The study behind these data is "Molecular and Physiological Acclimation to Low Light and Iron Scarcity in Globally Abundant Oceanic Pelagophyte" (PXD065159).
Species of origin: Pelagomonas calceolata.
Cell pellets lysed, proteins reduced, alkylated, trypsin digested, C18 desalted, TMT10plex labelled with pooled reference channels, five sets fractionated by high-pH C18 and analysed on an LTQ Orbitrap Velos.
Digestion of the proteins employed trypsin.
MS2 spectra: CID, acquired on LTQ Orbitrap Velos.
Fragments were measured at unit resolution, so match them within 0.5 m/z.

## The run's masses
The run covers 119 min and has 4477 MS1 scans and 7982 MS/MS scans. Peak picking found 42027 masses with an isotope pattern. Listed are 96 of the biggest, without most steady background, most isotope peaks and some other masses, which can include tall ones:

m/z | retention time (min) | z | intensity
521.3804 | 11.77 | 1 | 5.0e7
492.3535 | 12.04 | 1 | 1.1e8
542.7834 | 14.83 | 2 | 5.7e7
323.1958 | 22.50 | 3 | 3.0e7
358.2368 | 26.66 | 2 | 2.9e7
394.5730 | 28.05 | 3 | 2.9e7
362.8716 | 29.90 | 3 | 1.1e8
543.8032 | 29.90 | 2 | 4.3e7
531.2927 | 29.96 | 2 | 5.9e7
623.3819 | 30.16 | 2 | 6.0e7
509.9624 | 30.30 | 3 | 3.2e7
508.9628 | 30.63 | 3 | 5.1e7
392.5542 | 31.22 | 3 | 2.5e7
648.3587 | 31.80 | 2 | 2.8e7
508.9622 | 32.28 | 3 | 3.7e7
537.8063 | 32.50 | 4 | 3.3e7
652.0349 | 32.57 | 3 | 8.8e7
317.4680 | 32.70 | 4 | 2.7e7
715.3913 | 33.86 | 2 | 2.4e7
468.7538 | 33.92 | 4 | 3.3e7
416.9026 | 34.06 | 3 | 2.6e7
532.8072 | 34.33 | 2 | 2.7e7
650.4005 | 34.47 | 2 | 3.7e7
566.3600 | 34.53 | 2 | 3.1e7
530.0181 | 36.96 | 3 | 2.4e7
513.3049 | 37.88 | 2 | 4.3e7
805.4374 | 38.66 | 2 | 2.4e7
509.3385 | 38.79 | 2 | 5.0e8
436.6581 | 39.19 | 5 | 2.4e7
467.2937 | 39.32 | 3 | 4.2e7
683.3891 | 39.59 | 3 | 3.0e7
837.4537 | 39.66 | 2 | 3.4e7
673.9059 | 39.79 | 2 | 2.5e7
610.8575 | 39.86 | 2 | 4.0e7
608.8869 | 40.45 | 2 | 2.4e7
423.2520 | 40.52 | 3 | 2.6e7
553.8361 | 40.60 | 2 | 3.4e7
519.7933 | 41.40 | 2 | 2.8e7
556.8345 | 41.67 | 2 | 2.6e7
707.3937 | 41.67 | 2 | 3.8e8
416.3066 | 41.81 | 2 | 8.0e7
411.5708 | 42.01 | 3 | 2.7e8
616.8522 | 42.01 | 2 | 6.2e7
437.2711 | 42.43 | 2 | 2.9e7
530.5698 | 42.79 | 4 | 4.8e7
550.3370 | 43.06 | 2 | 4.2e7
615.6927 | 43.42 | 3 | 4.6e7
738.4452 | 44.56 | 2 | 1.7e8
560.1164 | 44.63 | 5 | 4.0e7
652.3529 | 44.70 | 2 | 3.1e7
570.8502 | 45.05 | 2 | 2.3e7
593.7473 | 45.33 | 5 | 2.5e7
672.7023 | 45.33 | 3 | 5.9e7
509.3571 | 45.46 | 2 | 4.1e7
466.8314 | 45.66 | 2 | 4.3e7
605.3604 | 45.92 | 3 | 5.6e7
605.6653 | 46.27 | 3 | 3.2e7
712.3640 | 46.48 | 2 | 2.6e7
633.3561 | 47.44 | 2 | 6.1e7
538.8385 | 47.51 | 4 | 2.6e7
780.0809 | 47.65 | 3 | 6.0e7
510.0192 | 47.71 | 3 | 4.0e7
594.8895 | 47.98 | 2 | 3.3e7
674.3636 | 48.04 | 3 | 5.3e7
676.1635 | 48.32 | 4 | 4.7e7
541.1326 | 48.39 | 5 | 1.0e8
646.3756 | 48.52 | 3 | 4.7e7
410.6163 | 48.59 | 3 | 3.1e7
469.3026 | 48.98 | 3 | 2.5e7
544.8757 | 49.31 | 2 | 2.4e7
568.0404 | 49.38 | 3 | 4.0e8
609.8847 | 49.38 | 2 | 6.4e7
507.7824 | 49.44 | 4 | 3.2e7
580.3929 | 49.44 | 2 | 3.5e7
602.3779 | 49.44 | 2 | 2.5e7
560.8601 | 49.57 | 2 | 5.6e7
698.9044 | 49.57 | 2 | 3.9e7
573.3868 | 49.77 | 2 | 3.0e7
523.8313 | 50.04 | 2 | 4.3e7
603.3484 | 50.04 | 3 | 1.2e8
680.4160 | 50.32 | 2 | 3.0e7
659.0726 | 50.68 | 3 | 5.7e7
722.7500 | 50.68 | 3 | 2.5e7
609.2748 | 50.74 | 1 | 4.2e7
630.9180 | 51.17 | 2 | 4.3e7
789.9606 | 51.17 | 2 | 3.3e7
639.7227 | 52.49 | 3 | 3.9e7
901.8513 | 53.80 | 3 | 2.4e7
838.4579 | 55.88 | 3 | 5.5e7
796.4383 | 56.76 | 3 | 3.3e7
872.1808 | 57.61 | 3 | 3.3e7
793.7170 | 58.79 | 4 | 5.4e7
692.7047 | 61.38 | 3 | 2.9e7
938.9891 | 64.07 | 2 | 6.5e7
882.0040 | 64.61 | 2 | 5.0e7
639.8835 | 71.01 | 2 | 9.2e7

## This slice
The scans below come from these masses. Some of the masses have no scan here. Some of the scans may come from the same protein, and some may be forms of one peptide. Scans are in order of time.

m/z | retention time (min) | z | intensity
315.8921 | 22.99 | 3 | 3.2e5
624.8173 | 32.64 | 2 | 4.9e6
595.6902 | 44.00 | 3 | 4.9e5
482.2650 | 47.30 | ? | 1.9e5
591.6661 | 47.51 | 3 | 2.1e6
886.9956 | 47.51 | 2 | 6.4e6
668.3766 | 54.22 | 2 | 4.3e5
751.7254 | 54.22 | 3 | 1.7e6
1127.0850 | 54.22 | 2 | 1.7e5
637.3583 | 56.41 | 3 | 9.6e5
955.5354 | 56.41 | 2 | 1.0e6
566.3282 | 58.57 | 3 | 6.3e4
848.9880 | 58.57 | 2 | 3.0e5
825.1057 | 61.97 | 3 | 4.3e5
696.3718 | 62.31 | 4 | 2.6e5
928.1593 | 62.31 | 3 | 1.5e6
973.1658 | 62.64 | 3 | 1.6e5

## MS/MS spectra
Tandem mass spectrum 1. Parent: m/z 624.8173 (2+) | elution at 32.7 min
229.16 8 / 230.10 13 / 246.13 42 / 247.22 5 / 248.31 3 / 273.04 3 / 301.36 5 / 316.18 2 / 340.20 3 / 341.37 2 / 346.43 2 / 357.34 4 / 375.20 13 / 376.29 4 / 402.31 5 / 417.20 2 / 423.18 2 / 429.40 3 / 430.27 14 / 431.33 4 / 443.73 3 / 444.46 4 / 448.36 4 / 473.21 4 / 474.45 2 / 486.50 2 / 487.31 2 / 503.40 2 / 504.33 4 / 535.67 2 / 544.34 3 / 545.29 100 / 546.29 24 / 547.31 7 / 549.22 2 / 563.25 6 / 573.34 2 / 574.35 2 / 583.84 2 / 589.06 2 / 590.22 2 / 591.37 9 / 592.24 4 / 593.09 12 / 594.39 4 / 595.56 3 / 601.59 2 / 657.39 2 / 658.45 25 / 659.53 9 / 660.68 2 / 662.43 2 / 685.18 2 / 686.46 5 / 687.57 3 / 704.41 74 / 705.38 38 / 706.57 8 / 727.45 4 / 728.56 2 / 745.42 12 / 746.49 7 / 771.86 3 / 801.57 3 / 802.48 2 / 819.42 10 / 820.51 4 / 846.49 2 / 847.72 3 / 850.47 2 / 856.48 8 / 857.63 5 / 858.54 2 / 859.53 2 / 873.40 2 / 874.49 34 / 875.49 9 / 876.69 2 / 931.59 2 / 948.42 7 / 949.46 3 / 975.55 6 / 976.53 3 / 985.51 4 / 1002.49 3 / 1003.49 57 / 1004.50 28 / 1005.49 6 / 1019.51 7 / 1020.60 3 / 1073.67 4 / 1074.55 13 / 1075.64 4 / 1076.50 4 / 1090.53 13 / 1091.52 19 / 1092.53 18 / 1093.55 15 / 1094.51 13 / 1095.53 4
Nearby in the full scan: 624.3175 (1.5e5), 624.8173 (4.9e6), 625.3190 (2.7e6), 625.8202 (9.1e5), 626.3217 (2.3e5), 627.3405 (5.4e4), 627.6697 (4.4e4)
Ion assignments: 246.13 (y2), 375.20 (y3), 504.33 (y4), 591.37 (y5), 704.41 (y6), 819.42 (y7), 948.42 (y8), 301.36 (b1), 430.27 (b2), 545.29 (b3), 658.45 (b4), 745.42 (b5), 874.49 (b6), 1003.49 (b7), 1074.55 (b8), 229.16 (y2-NH3), 574.35 (y5-NH3), 686.46 (y6-H2O), 727.45 (b5-H2O), 856.48 (b6-H2O), 985.51 (b7-H2O), 402.31 (a2), 975.55 (a7), 376.29 (y3 M+1), 431.33 (b2 M+1), 546.29 (b3 M+1), 592.24 (y5 M+1), 659.53 (b4 M+1), 705.38 (y6 M+1), 728.56 (b5-H2O M+1), 746.49 (b5 M+1), 820.51 (y7 M+1), 857.63 (b6-H2O M+1), 875.49 (b6 M+1), 949.46 (y8 M+1), 1004.50 (b7 M+1), 1075.64 (b8 M+1)
Candidates:
1. (tmt)-AEDISEEAR	very high
From: Elongation factor Ts, mitochondrial (PECAL_1P32730, A0A8J2SFN5)

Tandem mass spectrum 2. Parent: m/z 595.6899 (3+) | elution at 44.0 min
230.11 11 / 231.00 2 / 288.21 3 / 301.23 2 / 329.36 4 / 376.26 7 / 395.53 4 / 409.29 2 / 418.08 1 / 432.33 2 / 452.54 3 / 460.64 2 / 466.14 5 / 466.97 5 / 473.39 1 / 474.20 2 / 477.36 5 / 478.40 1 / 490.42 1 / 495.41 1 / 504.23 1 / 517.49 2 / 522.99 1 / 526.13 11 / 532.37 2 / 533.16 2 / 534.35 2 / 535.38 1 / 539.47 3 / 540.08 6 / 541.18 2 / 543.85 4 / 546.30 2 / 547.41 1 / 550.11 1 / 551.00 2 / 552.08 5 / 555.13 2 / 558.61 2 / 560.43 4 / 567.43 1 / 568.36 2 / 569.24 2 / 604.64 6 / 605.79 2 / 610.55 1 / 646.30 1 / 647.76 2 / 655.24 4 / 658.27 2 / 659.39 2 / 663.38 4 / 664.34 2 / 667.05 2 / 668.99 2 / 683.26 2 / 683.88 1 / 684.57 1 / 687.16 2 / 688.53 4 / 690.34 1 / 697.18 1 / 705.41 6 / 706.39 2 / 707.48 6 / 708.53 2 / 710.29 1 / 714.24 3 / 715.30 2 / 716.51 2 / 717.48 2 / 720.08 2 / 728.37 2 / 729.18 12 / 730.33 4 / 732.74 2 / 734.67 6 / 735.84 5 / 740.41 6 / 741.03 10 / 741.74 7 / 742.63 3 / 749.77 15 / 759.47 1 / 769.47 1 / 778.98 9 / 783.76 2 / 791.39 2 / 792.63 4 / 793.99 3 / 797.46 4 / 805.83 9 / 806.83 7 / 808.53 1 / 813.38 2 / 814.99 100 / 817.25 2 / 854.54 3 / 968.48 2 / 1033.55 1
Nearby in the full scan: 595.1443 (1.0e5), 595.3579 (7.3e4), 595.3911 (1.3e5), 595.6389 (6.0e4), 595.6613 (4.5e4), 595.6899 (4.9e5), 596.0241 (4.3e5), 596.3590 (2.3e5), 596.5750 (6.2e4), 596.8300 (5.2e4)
Ion assignments: 376.26 (y1), 477.36 (y2), 707.48 (y4), 854.54 (y5), 729.18 (y8^2), 329.36 (b1), 705.41 (b8^2), 560.43 (y3-H2O), 301.23 (a1), 478.40 (y2 M+1), 708.53 (y4 M+1)
Candidates:
1. (tmt)-VMK(tmt)NFETTK(tmt)	very high
From: 60S ribosomal protein L36 (PECAL_3P20040, A0A8J2SPW6)

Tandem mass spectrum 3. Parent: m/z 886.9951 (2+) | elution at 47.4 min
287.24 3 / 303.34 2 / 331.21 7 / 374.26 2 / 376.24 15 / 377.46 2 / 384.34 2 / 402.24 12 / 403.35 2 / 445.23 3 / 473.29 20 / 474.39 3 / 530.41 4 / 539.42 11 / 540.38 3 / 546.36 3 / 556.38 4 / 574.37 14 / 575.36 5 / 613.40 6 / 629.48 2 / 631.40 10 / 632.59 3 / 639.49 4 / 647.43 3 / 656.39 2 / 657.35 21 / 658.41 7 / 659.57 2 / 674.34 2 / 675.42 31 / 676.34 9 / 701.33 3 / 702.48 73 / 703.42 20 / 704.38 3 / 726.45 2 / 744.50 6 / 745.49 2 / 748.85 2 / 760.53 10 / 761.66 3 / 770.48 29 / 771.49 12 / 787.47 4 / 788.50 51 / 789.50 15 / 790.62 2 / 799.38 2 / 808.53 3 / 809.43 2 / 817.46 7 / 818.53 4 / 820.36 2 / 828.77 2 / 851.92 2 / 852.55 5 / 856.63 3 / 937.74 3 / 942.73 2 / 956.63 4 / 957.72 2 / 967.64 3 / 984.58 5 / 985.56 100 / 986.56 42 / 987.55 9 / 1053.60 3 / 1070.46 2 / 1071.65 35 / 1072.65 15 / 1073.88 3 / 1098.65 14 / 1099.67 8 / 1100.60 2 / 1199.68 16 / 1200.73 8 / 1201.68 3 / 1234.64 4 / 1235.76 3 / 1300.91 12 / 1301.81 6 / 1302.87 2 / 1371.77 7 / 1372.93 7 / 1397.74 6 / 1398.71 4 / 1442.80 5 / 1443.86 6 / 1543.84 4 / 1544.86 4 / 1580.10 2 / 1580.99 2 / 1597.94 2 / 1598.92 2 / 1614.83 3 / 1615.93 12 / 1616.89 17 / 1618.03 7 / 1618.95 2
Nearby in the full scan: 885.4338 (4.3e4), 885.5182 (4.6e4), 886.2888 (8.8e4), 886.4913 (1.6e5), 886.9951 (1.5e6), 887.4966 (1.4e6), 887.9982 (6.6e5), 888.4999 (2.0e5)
Ion assignments: 376.24 (y1), 539.42 (y2), 702.48 (y3), 817.46 (y4), 985.56 (y6), 1098.65 (y7), 1199.68 (y8), 1300.91 (y9), 1371.77 (y10), 1442.80 (y11), 331.21 (b1), 402.24 (b2), 473.29 (b3), 574.37 (b4), 675.42 (b5), 788.50 (b6), 956.63 (b8), 1071.65 (b9), 1234.64 (b10), 1397.74 (b11), 799.38 (y4-H2O), 556.38 (b4-H2O), 657.35 (b5-H2O), 770.48 (b6-H2O), 1053.60 (b9-H2O), 374.26 (a2), 445.23 (a3), 546.36 (a4), 647.43 (a5), 760.53 (a6), 403.35 (b2 M+1), 474.39 (b3 M+1), 540.38 (y2 M+1), 575.36 (b4 M+1), 676.34 (b5 M+1), 703.42 (y3 M+1), 771.49 (b6-H2O M+1), 789.50 (b6 M+1), 818.53 (y4 M+1), 957.72 (b8 M+1), 986.56 (y6 M+1), 1072.65 (b9 M+1), 1099.67 (y7 M+1), 1200.73 (y8 M+1), 1235.76 (b10 M+1), 1301.81 (y9 M+1), 1372.93 (y10 M+1), 1398.71 (b11 M+1), 1443.86 (y11 M+1)
Candidates:
1. (tmt)-TAATTLPADYYK(tmt)	very high
From: DUF305 domain-containing protein (PECAL_6P08780, A0A8J2SZT5)

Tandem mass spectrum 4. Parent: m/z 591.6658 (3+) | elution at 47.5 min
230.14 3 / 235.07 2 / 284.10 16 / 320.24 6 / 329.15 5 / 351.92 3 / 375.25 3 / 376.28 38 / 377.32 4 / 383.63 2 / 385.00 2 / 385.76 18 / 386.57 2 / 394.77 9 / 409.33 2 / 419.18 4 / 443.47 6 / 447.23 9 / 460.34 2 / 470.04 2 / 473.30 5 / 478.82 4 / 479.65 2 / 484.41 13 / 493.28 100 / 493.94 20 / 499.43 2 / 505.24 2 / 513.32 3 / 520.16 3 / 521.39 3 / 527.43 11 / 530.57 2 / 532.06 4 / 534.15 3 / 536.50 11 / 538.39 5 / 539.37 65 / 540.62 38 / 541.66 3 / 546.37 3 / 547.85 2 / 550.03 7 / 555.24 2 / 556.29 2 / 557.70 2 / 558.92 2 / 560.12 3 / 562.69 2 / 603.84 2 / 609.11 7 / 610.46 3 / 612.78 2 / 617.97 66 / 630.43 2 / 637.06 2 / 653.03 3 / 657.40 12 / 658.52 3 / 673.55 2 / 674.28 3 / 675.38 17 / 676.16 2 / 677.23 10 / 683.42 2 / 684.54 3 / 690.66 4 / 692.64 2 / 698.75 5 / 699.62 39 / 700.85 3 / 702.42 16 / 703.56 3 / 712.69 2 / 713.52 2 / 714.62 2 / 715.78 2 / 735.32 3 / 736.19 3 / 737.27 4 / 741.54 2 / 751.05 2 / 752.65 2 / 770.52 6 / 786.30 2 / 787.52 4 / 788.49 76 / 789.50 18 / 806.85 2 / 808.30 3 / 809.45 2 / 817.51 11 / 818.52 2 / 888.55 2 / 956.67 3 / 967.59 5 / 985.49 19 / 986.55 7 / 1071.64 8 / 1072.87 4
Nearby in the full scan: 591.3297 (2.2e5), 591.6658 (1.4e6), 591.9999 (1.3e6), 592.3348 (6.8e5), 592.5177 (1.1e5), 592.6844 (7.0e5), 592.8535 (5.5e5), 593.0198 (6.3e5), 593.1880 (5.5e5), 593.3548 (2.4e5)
Same neutral mass as scan 3, in a different charge state and at about the same time. The peaks in common include that scan's b6, b8, b9, y1, y2, y3, y4 and y6.
Ion assignments: 376.28 (y1), 539.37 (y2), 702.42 (y3), 817.51 (y4), 985.49 (y6), 493.28 (y6^2), 473.30 (b3), 675.38 (b5), 788.49 (b6), 394.77 (b6^2), 956.67 (b8), 478.82 (b8^2), 1071.64 (b9), 536.50 (b9^2), 617.97 (b10^2), 699.62 (b11^2), 521.39 (y2-H2O), 484.41 (y6-H2O^2), 657.40 (b5-H2O), 770.52 (b6-H2O), 385.76 (b6-H2O^2), 527.43 (b9-H2O^2), 377.32 (y1 M+1), 658.52 (b5-H2O M+1), 703.56 (y3 M+1), 789.50 (b6 M+1), 818.52 (y4 M+1), 986.55 (y6 M+1)
Candidates:
1. (tmt)-TAATTLPADYYK(tmt)	very high
From: DUF305 domain-containing protein (PECAL_6P08780, A0A8J2SZT5)

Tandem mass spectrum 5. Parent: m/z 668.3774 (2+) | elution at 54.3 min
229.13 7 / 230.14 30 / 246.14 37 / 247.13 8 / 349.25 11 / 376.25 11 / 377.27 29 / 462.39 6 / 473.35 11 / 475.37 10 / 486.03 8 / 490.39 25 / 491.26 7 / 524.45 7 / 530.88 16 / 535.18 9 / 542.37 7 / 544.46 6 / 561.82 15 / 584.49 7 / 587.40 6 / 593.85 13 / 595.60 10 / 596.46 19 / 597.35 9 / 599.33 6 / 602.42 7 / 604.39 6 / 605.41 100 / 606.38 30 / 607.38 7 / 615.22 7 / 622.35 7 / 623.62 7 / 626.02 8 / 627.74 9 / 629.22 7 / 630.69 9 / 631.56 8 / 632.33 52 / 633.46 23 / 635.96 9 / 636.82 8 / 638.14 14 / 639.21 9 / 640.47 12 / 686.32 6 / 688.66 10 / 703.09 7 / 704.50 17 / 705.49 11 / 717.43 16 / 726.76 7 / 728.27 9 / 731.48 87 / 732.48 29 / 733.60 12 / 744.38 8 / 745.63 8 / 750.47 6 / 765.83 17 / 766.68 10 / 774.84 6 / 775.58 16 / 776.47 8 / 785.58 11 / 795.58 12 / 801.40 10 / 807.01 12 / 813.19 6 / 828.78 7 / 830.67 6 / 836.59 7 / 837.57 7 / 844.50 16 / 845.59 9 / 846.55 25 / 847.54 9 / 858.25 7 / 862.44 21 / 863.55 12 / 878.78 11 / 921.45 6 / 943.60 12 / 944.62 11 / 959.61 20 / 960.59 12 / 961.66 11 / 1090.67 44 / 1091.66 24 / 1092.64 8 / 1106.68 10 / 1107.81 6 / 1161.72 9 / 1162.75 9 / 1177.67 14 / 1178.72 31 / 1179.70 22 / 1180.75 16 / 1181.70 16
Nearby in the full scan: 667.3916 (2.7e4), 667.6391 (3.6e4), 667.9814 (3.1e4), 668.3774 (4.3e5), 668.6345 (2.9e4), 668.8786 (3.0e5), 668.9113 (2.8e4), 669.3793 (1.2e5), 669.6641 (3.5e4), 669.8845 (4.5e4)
Ion assignments: 246.14 (y2), 632.33 (y6), 731.48 (y7), 846.55 (y8), 959.61 (y9), 377.27 (b1), 490.39 (b2), 605.41 (b3), 704.50 (b4), 775.58 (b5), 1090.67 (b8), 1161.72 (b9), 229.13 (y2-NH3), 587.40 (b3-H2O), 844.50 (b6-H2O), 943.60 (b7-H2O), 349.25 (a1), 462.39 (a2), 491.26 (b2 M+1), 606.38 (b3 M+1), 633.46 (y6 M+1), 732.48 (y7 M+1), 776.47 (b5 M+1), 845.59 (b6-H2O M+1), 847.54 (y8 M+1), 960.59 (y9 M+1), 1091.66 (b8 M+1)
Candidates:
1. (tmt)-FIDVASVEAR	very high
From: Phosphofructokinase domain-containing protein (PECAL_2P20670, A0A8J2X082)

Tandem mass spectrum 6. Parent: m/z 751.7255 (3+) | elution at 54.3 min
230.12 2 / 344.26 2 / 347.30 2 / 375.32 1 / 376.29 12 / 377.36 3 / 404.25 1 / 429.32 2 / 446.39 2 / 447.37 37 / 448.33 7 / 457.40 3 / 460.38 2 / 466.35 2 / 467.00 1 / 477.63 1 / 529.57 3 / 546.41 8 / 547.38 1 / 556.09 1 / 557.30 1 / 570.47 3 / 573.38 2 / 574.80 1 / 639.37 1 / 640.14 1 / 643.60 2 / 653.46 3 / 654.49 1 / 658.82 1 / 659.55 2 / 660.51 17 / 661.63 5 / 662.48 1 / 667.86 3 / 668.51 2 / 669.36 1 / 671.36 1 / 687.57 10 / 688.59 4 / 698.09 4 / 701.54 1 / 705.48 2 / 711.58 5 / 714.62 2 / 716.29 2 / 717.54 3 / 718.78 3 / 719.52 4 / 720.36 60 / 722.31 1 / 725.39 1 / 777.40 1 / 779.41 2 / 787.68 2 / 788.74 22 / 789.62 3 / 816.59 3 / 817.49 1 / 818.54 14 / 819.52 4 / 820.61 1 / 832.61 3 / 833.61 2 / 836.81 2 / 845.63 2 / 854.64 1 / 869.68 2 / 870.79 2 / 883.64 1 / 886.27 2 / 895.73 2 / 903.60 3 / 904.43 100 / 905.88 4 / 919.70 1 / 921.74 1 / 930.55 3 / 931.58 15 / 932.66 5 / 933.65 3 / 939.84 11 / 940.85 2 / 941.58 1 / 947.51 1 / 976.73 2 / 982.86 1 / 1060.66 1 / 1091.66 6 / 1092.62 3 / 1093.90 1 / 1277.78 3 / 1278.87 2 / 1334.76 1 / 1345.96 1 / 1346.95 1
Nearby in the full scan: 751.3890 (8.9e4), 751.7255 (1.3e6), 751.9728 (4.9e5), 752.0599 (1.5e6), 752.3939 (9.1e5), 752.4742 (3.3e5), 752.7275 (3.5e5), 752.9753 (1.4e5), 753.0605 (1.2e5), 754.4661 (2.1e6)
Ion assignments: 376.29 (y1), 447.37 (y2), 546.41 (y3), 660.51 (y4), 832.61 (y6), 705.48 (b5), 818.54 (b6), 931.58 (b7), 1091.66 (b8), 1277.78 (b10), 667.86 (b11^2), 711.58 (b12^2), 904.43 (b16^2), 939.84 (b17^2), 788.74 (b14-H2O^2), 930.55 (b17-H2O^2), 903.60 (a7), 377.36 (y1 M+1), 448.33 (y2 M+1), 547.38 (y3 M+1), 661.63 (y4 M+1), 819.52 (b6 M+1), 833.61 (y6 M+1), 932.66 (b7 M+1), 1092.62 (b8 M+1), 1278.87 (b10 M+1)
Candidates:
1. (tmt)-GTMDAILC(cam)GEGSTANVAK(tmt)	very high
From: Methyltransferase type 11 domain-containing protein (PCAL00307_LOCUS2907, A0A6U1K5P8)

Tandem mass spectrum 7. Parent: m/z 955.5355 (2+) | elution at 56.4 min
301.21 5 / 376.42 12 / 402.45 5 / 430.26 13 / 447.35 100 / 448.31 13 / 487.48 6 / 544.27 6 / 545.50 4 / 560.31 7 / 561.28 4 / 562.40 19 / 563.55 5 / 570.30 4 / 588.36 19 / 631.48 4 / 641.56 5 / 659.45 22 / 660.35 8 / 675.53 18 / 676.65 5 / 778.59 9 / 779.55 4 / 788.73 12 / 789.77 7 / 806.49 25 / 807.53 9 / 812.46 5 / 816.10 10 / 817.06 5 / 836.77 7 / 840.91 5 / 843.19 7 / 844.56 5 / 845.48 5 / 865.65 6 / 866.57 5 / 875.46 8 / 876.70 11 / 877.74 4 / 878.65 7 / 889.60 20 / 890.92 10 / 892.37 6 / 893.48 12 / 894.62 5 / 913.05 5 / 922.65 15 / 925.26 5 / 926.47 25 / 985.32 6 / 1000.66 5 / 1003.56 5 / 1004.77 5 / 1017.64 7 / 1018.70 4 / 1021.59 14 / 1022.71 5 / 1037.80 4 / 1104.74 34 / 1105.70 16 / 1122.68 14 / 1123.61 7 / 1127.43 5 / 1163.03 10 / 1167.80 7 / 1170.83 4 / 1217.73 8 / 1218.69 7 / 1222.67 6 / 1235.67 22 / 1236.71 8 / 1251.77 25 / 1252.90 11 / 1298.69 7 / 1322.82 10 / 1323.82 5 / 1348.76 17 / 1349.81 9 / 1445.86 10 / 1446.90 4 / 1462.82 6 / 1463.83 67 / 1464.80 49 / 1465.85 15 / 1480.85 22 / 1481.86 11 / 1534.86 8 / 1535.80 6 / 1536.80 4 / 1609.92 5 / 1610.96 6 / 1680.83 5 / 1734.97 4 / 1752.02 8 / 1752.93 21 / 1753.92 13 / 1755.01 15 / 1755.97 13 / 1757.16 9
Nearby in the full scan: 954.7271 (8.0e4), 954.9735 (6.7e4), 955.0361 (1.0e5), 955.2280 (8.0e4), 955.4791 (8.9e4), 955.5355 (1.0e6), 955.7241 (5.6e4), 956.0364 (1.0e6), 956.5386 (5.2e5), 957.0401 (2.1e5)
Ion assignments: 376.42 (y1), 447.35 (y2), 562.40 (y3), 675.53 (y4), 788.73 (y5), 889.60 (y6), 1017.64 (y7), 1104.74 (y8), 1251.77 (y9), 1322.82 (y10), 1480.85 (y12), 1609.92 (y13), 301.21 (b1), 430.26 (b2), 588.36 (b4), 659.45 (b5), 806.49 (b6), 893.48 (b7), 1021.59 (b8), 1122.68 (b9), 1235.67 (b10), 1348.76 (b11), 1463.83 (b12), 1534.86 (b13), 1000.66 (y7-NH3), 1462.82 (y12-H2O), 570.30 (b4-H2O), 875.46 (b7-H2O), 1003.56 (b8-H2O), 1217.73 (b10-H2O), 1445.86 (b12-H2O), 402.45 (a2), 560.31 (a4), 631.48 (a5), 448.31 (y2 M+1), 563.55 (y3 M+1), 660.35 (b5 M+1), 676.65 (y4 M+1), 789.77 (y5 M+1), 807.53 (b6 M+1), 894.62 (b7 M+1), 1018.70 (y7 M+1), 1022.71 (b8 M+1), 1105.70 (y8 M+1), 1123.61 (b9 M+1), 1236.71 (b10 M+1), 1252.90 (y9 M+1), 1323.82 (y10 M+1), 1349.81 (b11 M+1), 1464.80 (b12 M+1), 1481.86 (y12 M+1), 1535.80 (b13 M+1)
Candidates:
1. (tmt)-AEGTAFSQTILDAK(tmt)	very high
From: Pentapeptide repeat-containing protein (PECAL_5P01730, A0A8J2X0Z2)

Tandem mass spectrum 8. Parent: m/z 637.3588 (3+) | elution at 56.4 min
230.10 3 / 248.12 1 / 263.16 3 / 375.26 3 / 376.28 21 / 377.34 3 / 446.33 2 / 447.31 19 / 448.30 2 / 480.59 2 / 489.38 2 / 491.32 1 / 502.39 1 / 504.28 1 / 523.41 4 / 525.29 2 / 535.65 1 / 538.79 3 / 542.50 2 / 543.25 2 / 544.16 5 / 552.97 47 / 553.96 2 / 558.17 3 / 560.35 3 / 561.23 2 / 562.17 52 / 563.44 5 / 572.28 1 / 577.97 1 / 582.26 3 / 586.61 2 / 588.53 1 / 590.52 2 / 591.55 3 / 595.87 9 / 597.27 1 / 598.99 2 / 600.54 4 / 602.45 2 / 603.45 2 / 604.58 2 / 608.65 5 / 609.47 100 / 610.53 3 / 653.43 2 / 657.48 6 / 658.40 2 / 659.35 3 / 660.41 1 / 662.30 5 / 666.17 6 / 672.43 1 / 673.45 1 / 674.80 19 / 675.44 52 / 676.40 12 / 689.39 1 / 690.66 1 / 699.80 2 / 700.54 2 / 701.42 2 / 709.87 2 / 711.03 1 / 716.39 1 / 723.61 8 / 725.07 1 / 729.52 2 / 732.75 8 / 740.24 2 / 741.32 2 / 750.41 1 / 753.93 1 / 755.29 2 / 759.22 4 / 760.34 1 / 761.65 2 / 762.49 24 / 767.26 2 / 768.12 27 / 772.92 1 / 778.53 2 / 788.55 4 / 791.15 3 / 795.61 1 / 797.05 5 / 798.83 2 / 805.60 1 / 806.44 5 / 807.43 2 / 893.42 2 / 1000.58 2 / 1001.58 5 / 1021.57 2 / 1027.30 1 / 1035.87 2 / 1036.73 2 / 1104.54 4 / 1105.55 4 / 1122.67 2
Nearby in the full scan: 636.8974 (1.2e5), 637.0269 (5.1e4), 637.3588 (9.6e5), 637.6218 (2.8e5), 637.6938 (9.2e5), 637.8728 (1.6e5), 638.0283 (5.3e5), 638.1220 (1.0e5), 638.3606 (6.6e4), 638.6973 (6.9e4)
Same neutral mass as scan 7, in a different charge state and at about the same time. The peaks in common include scan 7's b5, b6, b7, b9, y1, y2, y4 and y5.
Ion assignments: 376.28 (y1), 447.31 (y2), 675.44 (y4), 788.55 (y5), 552.97 (y8^2), 659.35 (b5), 806.44 (b6), 893.42 (b7), 1122.67 (b9), 674.80 (b11^2), 732.75 (b12^2), 768.12 (b13^2), 657.48 (y4-H2O), 1000.58 (y7-NH3), 609.47 (b10-H2O^2), 560.35 (a4), 562.17 (b9^2 or y3), 377.34 (y1 M+1), 448.30 (y2 M+1), 658.40 (y4-H2O M+1), 660.41 (b5 M+1), 676.40 (y4 M+1), 807.43 (b6 M+1)
Candidates:
1. (tmt)-AEGTAFSQTILDAK(tmt)	very high
From: Pentapeptide repeat-containing protein (PECAL_5P01730, A0A8J2X0Z2)

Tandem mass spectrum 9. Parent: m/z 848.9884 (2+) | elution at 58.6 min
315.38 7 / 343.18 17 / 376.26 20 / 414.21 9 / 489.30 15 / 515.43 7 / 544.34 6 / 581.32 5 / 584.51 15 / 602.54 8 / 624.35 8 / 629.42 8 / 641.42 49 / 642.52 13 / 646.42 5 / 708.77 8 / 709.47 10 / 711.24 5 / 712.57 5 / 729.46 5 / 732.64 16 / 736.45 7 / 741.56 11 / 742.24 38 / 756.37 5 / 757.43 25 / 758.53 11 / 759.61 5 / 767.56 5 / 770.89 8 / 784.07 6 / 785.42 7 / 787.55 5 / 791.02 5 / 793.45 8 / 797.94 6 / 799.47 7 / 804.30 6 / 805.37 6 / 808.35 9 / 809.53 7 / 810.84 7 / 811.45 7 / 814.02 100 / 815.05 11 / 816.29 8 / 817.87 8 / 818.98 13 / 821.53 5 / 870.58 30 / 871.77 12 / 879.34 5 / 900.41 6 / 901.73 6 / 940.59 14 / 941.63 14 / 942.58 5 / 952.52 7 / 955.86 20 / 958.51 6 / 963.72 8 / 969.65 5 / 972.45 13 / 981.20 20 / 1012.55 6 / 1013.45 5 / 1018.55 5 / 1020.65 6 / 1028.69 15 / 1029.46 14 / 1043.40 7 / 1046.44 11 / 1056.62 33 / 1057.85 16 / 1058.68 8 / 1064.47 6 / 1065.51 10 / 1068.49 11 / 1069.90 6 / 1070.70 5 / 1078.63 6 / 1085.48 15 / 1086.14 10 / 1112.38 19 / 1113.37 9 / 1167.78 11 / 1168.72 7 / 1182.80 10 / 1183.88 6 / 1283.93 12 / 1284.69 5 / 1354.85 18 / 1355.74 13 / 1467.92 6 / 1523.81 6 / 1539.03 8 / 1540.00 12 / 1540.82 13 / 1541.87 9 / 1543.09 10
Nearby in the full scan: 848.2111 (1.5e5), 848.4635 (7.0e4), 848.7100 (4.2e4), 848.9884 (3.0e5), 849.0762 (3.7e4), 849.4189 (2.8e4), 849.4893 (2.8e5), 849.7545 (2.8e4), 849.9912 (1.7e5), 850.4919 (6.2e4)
Ion assignments: 544.34 (y5), 641.42 (y6), 940.59 (y8), 1182.80 (y10), 1354.85 (y12), 343.18 (b1), 515.43 (b3), 629.42 (b4), 757.43 (b5), 870.58 (b6), 1056.62 (b7), 624.35 (y6-NH3), 315.38 (a1), 729.46 (a5), 1028.69 (a7), 414.21 (b2 or y7^2), 758.53 (b5 M+1), 871.77 (b6 M+1), 1183.88 (y10 M+1), 1355.74 (y12 M+1)
Candidates:
1. (tmt)-LATNQLWPNAALR	very high
From: Uncharacterized protein (PCAL00307_LOCUS20089, A0A7S4A5X2)

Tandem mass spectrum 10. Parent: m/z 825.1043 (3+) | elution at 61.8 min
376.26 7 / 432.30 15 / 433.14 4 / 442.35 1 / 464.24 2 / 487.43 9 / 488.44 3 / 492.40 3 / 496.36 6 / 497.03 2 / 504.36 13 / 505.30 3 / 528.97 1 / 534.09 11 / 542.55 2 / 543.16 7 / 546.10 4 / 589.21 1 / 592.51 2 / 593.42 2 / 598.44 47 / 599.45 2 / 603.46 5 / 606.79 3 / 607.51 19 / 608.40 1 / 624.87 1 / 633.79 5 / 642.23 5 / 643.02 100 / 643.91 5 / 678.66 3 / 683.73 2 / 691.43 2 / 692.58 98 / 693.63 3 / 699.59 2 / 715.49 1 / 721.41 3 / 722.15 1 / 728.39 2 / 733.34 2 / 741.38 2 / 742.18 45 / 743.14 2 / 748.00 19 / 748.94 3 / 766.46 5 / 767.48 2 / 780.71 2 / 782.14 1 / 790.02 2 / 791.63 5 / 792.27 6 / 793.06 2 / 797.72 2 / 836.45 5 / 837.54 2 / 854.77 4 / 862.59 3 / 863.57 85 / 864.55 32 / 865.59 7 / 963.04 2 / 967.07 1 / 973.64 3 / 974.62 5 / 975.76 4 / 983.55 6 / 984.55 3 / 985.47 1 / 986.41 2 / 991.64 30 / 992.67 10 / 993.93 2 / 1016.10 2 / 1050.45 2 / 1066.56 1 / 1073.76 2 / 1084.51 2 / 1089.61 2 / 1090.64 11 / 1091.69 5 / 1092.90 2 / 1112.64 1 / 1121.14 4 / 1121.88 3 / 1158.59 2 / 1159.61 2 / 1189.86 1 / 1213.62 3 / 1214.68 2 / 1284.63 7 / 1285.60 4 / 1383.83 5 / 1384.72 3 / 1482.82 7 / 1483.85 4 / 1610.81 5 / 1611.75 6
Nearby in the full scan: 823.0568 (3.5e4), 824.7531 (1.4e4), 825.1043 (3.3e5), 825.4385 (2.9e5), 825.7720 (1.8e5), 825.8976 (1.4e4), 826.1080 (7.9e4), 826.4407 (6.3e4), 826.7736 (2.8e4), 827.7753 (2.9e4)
Ion assignments: 376.26 (y1), 504.36 (y2), 603.46 (y3), 766.46 (y4), 863.57 (y5), 432.30 (y5^2), 991.64 (y6), 496.36 (y6^2), 1090.64 (y7), 721.41 (b5), 836.45 (b6), 983.55 (b7), 1084.51 (b8), 1213.62 (b9), 607.51 (b9^2), 1284.63 (b10), 643.02 (b10^2), 1383.83 (b11), 692.58 (b11^2), 1482.82 (b12), 742.18 (b12^2), 1610.81 (b13), 973.64 (y6-H2O), 974.62 (y6-NH3), 598.44 (b9-H2O^2), 633.79 (b10-H2O^2), 487.43 (y2-NH3 or y6-H2O^2), 505.30 (y2 M+1), 767.48 (y4 M+1), 837.54 (b6 M+1), 864.55 (y5 M+1), 975.76 (y6-NH3 M+1), 984.55 (b7 M+1), 992.67 (y6 M+1), 1091.69 (y7 M+1), 1214.68 (b9 M+1), 1285.60 (b10 M+1), 1384.72 (b11 M+1), 1483.85 (b12 M+1), 1611.75 (b13 M+1)
Candidates:
1. (tmt)-SFEGADFTEAVVQPYVQK(tmt)	very high
From: Pentapeptide repeat-containing protein (PECAL_5P01730, A0A8J2X0Z2)

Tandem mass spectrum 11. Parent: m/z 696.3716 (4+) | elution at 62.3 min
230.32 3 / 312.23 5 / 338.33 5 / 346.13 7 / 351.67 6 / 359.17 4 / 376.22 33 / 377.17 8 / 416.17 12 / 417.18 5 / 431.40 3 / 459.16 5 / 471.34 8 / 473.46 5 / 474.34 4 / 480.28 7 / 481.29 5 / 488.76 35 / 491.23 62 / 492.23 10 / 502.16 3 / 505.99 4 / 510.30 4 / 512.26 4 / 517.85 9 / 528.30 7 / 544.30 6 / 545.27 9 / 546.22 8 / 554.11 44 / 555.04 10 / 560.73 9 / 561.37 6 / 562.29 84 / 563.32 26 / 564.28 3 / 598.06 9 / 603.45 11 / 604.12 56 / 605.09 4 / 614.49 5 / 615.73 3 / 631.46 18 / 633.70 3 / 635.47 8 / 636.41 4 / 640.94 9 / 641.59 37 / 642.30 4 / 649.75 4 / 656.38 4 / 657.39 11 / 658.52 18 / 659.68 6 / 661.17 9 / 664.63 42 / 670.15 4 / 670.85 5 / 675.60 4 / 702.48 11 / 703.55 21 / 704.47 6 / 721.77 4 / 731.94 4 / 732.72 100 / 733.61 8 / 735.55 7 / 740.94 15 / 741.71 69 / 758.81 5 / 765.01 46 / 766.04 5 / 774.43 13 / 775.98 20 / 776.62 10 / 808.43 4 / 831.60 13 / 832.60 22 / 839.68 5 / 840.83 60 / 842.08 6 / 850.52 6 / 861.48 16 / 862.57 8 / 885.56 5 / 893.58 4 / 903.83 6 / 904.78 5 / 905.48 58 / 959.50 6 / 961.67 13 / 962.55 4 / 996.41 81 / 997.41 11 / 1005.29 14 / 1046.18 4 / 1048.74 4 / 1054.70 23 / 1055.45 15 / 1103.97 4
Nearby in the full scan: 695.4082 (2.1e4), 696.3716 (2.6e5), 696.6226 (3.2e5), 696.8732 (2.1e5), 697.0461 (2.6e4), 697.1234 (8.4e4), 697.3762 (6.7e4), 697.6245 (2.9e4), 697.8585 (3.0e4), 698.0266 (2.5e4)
Ion assignments: 376.22 (y3), 491.23 (y4), 562.29 (y5), 774.43 (y7), 861.48 (y8), 631.46 (b4), 702.48 (b5), 959.50 (b7), 732.72 (b9^2), 775.98 (b10^2), 840.83 (b11^2), 961.67 (b13^2), 1005.29 (b14^2), 1054.70 (b15^2), 359.17 (y3-NH3), 544.30 (y5-H2O), 545.27 (y5-NH3), 657.39 (y6-H2O), 831.60 (b11-H2O^2 or b6), 377.17 (y3 M+1), 492.23 (y4 M+1), 563.32 (y5 M+1), 862.57 (y8 M+1)
Candidates:
1. (tmt)-SNSLAEQFK(tmt)SEELSVLADSNR	very high
From: ATP synthase F0 subunit 8 (atp8, A0A7U0KSF8)

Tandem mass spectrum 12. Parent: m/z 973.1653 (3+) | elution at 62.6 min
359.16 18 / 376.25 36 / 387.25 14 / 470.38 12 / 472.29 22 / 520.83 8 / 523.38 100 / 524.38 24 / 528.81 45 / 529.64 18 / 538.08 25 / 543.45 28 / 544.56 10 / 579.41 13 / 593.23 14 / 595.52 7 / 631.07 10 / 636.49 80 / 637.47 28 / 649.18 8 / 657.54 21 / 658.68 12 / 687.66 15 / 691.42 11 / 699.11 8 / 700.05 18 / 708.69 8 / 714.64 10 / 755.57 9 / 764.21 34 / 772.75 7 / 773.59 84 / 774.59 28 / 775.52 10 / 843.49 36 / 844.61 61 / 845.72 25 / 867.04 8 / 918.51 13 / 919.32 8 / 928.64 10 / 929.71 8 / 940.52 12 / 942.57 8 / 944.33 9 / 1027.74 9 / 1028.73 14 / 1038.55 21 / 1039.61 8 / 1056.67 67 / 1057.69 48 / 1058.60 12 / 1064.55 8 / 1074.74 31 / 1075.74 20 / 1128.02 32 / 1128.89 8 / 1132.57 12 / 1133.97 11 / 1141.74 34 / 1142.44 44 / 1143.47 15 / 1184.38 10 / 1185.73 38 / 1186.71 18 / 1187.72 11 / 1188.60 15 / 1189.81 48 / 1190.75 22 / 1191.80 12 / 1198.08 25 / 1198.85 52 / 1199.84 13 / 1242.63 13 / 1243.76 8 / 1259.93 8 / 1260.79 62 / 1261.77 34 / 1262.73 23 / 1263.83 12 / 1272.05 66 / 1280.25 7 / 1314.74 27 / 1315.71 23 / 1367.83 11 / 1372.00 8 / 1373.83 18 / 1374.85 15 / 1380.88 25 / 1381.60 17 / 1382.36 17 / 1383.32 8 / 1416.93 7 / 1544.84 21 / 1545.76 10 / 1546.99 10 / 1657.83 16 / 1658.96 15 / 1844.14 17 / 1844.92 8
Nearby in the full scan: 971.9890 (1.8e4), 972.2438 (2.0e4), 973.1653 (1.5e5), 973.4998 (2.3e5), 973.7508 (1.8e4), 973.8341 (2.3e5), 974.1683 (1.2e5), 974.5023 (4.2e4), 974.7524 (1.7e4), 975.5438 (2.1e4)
Ion assignments: 376.25 (y1), 523.38 (y2), 636.49 (y3), 773.59 (y4), 844.61 (y5), 1074.74 (y7), 538.08 (y7^2), 1189.81 (y8), 595.52 (y8^2), 1260.79 (y9), 631.07 (y9^2), 1373.83 (y10), 687.66 (y10^2), 867.04 (y13^2), 1280.25 (y21^2), 472.29 (b2), 543.45 (b3), 657.54 (b4), 714.64 (b5), 843.49 (b6), 1056.67 (b8), 1185.73 (b9), 1314.74 (b10), 708.69 (b11^2), 1544.84 (b12), 1657.83 (b13), 1141.74 (b19^2), 1198.08 (b20^2), 1272.05 (b21^2), 755.57 (y4-H2O), 940.52 (b7-NH3), 764.21 (b12-H2O^2), 1028.73 (b17-H2O^2 or a8), 524.38 (y2 M+1), 544.56 (b3 M+1), 637.47 (y3 M+1), 774.59 (y4 M+1), 845.72 (y5 M+1), 1057.69 (b8 M+1), 1075.74 (y7 M+1), 1186.71 (b9 M+1), 1190.75 (y8 M+1), 1261.77 (y9 M+1), 1315.71 (b10 M+1), 1374.85 (y10 M+1), 1545.76 (b12 M+1), 1658.96 (b13 M+1)
Candidates:
1. (tmt)-ELANGENVEETEIADTEAHLFK(tmt)	very high
From: Cilia- and flagella-associated protein 58 central coiled coil domain-containing protein (PECAL_1P15340, A0A8J2S870)

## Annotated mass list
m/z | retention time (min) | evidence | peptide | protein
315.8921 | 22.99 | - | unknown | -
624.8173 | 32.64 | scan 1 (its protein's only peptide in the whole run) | (tmt)-AEDISEEAR | Elongation factor Ts, mitochondrial (A0A8J2SFN5) (rests on one peptide)
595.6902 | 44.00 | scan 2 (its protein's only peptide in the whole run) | (tmt)-VMK(tmt)NFETTK(tmt) | 60S ribosomal protein L36 (A0A8J2SPW6) (rests on one peptide)
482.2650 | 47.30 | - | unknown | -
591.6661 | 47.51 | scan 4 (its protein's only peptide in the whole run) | (tmt)-TAATTLPADYYK(tmt) | DUF305 domain-containing protein (A0A8J2SZT5) (rests on one peptide)
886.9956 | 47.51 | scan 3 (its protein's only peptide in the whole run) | (tmt)-TAATTLPADYYK(tmt) | DUF305 domain-containing protein (A0A8J2SZT5) (rests on one peptide)
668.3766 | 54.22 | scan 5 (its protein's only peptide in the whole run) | (tmt)-FIDVASVEAR | Phosphofructokinase domain-containing protein (A0A8J2X082) (rests on one peptide)
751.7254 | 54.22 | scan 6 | (tmt)-GTMDAILC(cam)GEGSTANVAK(tmt) | Methyltransferase type 11 domain-containing protein (A0A6U1K5P8)
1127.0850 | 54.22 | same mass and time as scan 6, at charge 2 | (tmt)-GTMDAILC(cam)GEGSTANVAK(tmt) | Methyltransferase type 11 domain-containing protein (A0A6U1K5P8)
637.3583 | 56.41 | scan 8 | (tmt)-AEGTAFSQTILDAK(tmt) | Pentapeptide repeat-containing protein (A0A8J2X0Z2)
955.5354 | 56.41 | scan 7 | (tmt)-AEGTAFSQTILDAK(tmt) | Pentapeptide repeat-containing protein (A0A8J2X0Z2)
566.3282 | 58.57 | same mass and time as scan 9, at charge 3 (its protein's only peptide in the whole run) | (tmt)-LATNQLWPNAALR | Uncharacterized protein (A0A7S4A5X2) (rests on one peptide)
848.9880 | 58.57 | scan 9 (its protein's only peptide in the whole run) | (tmt)-LATNQLWPNAALR | Uncharacterized protein (A0A7S4A5X2) (rests on one peptide)
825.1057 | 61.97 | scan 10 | (tmt)-SFEGADFTEAVVQPYVQK(tmt) | Pentapeptide repeat-containing protein (A0A8J2X0Z2)
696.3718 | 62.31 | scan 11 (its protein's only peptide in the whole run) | (tmt)-SNSLAEQFK(tmt)SEELSVLADSNR | atp8 (rests on one peptide)
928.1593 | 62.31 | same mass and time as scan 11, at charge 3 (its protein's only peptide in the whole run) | (tmt)-SNSLAEQFK(tmt)SEELSVLADSNR | atp8 (rests on one peptide)
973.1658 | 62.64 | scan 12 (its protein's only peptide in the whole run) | (tmt)-ELANGENVEETEIADTEAHLFK(tmt) | Cilia- and flagella-associated protein 58 central coiled coil domain-containing protein (A0A8J2S870) (rests on one peptide)

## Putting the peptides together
- Scans 7, 8 and 10: 2 peptides of Pentapeptide repeat-containing protein (PECAL_5P01730, A0A8J2X0Z2). These scans cover residues 480-511 of its 528 residues.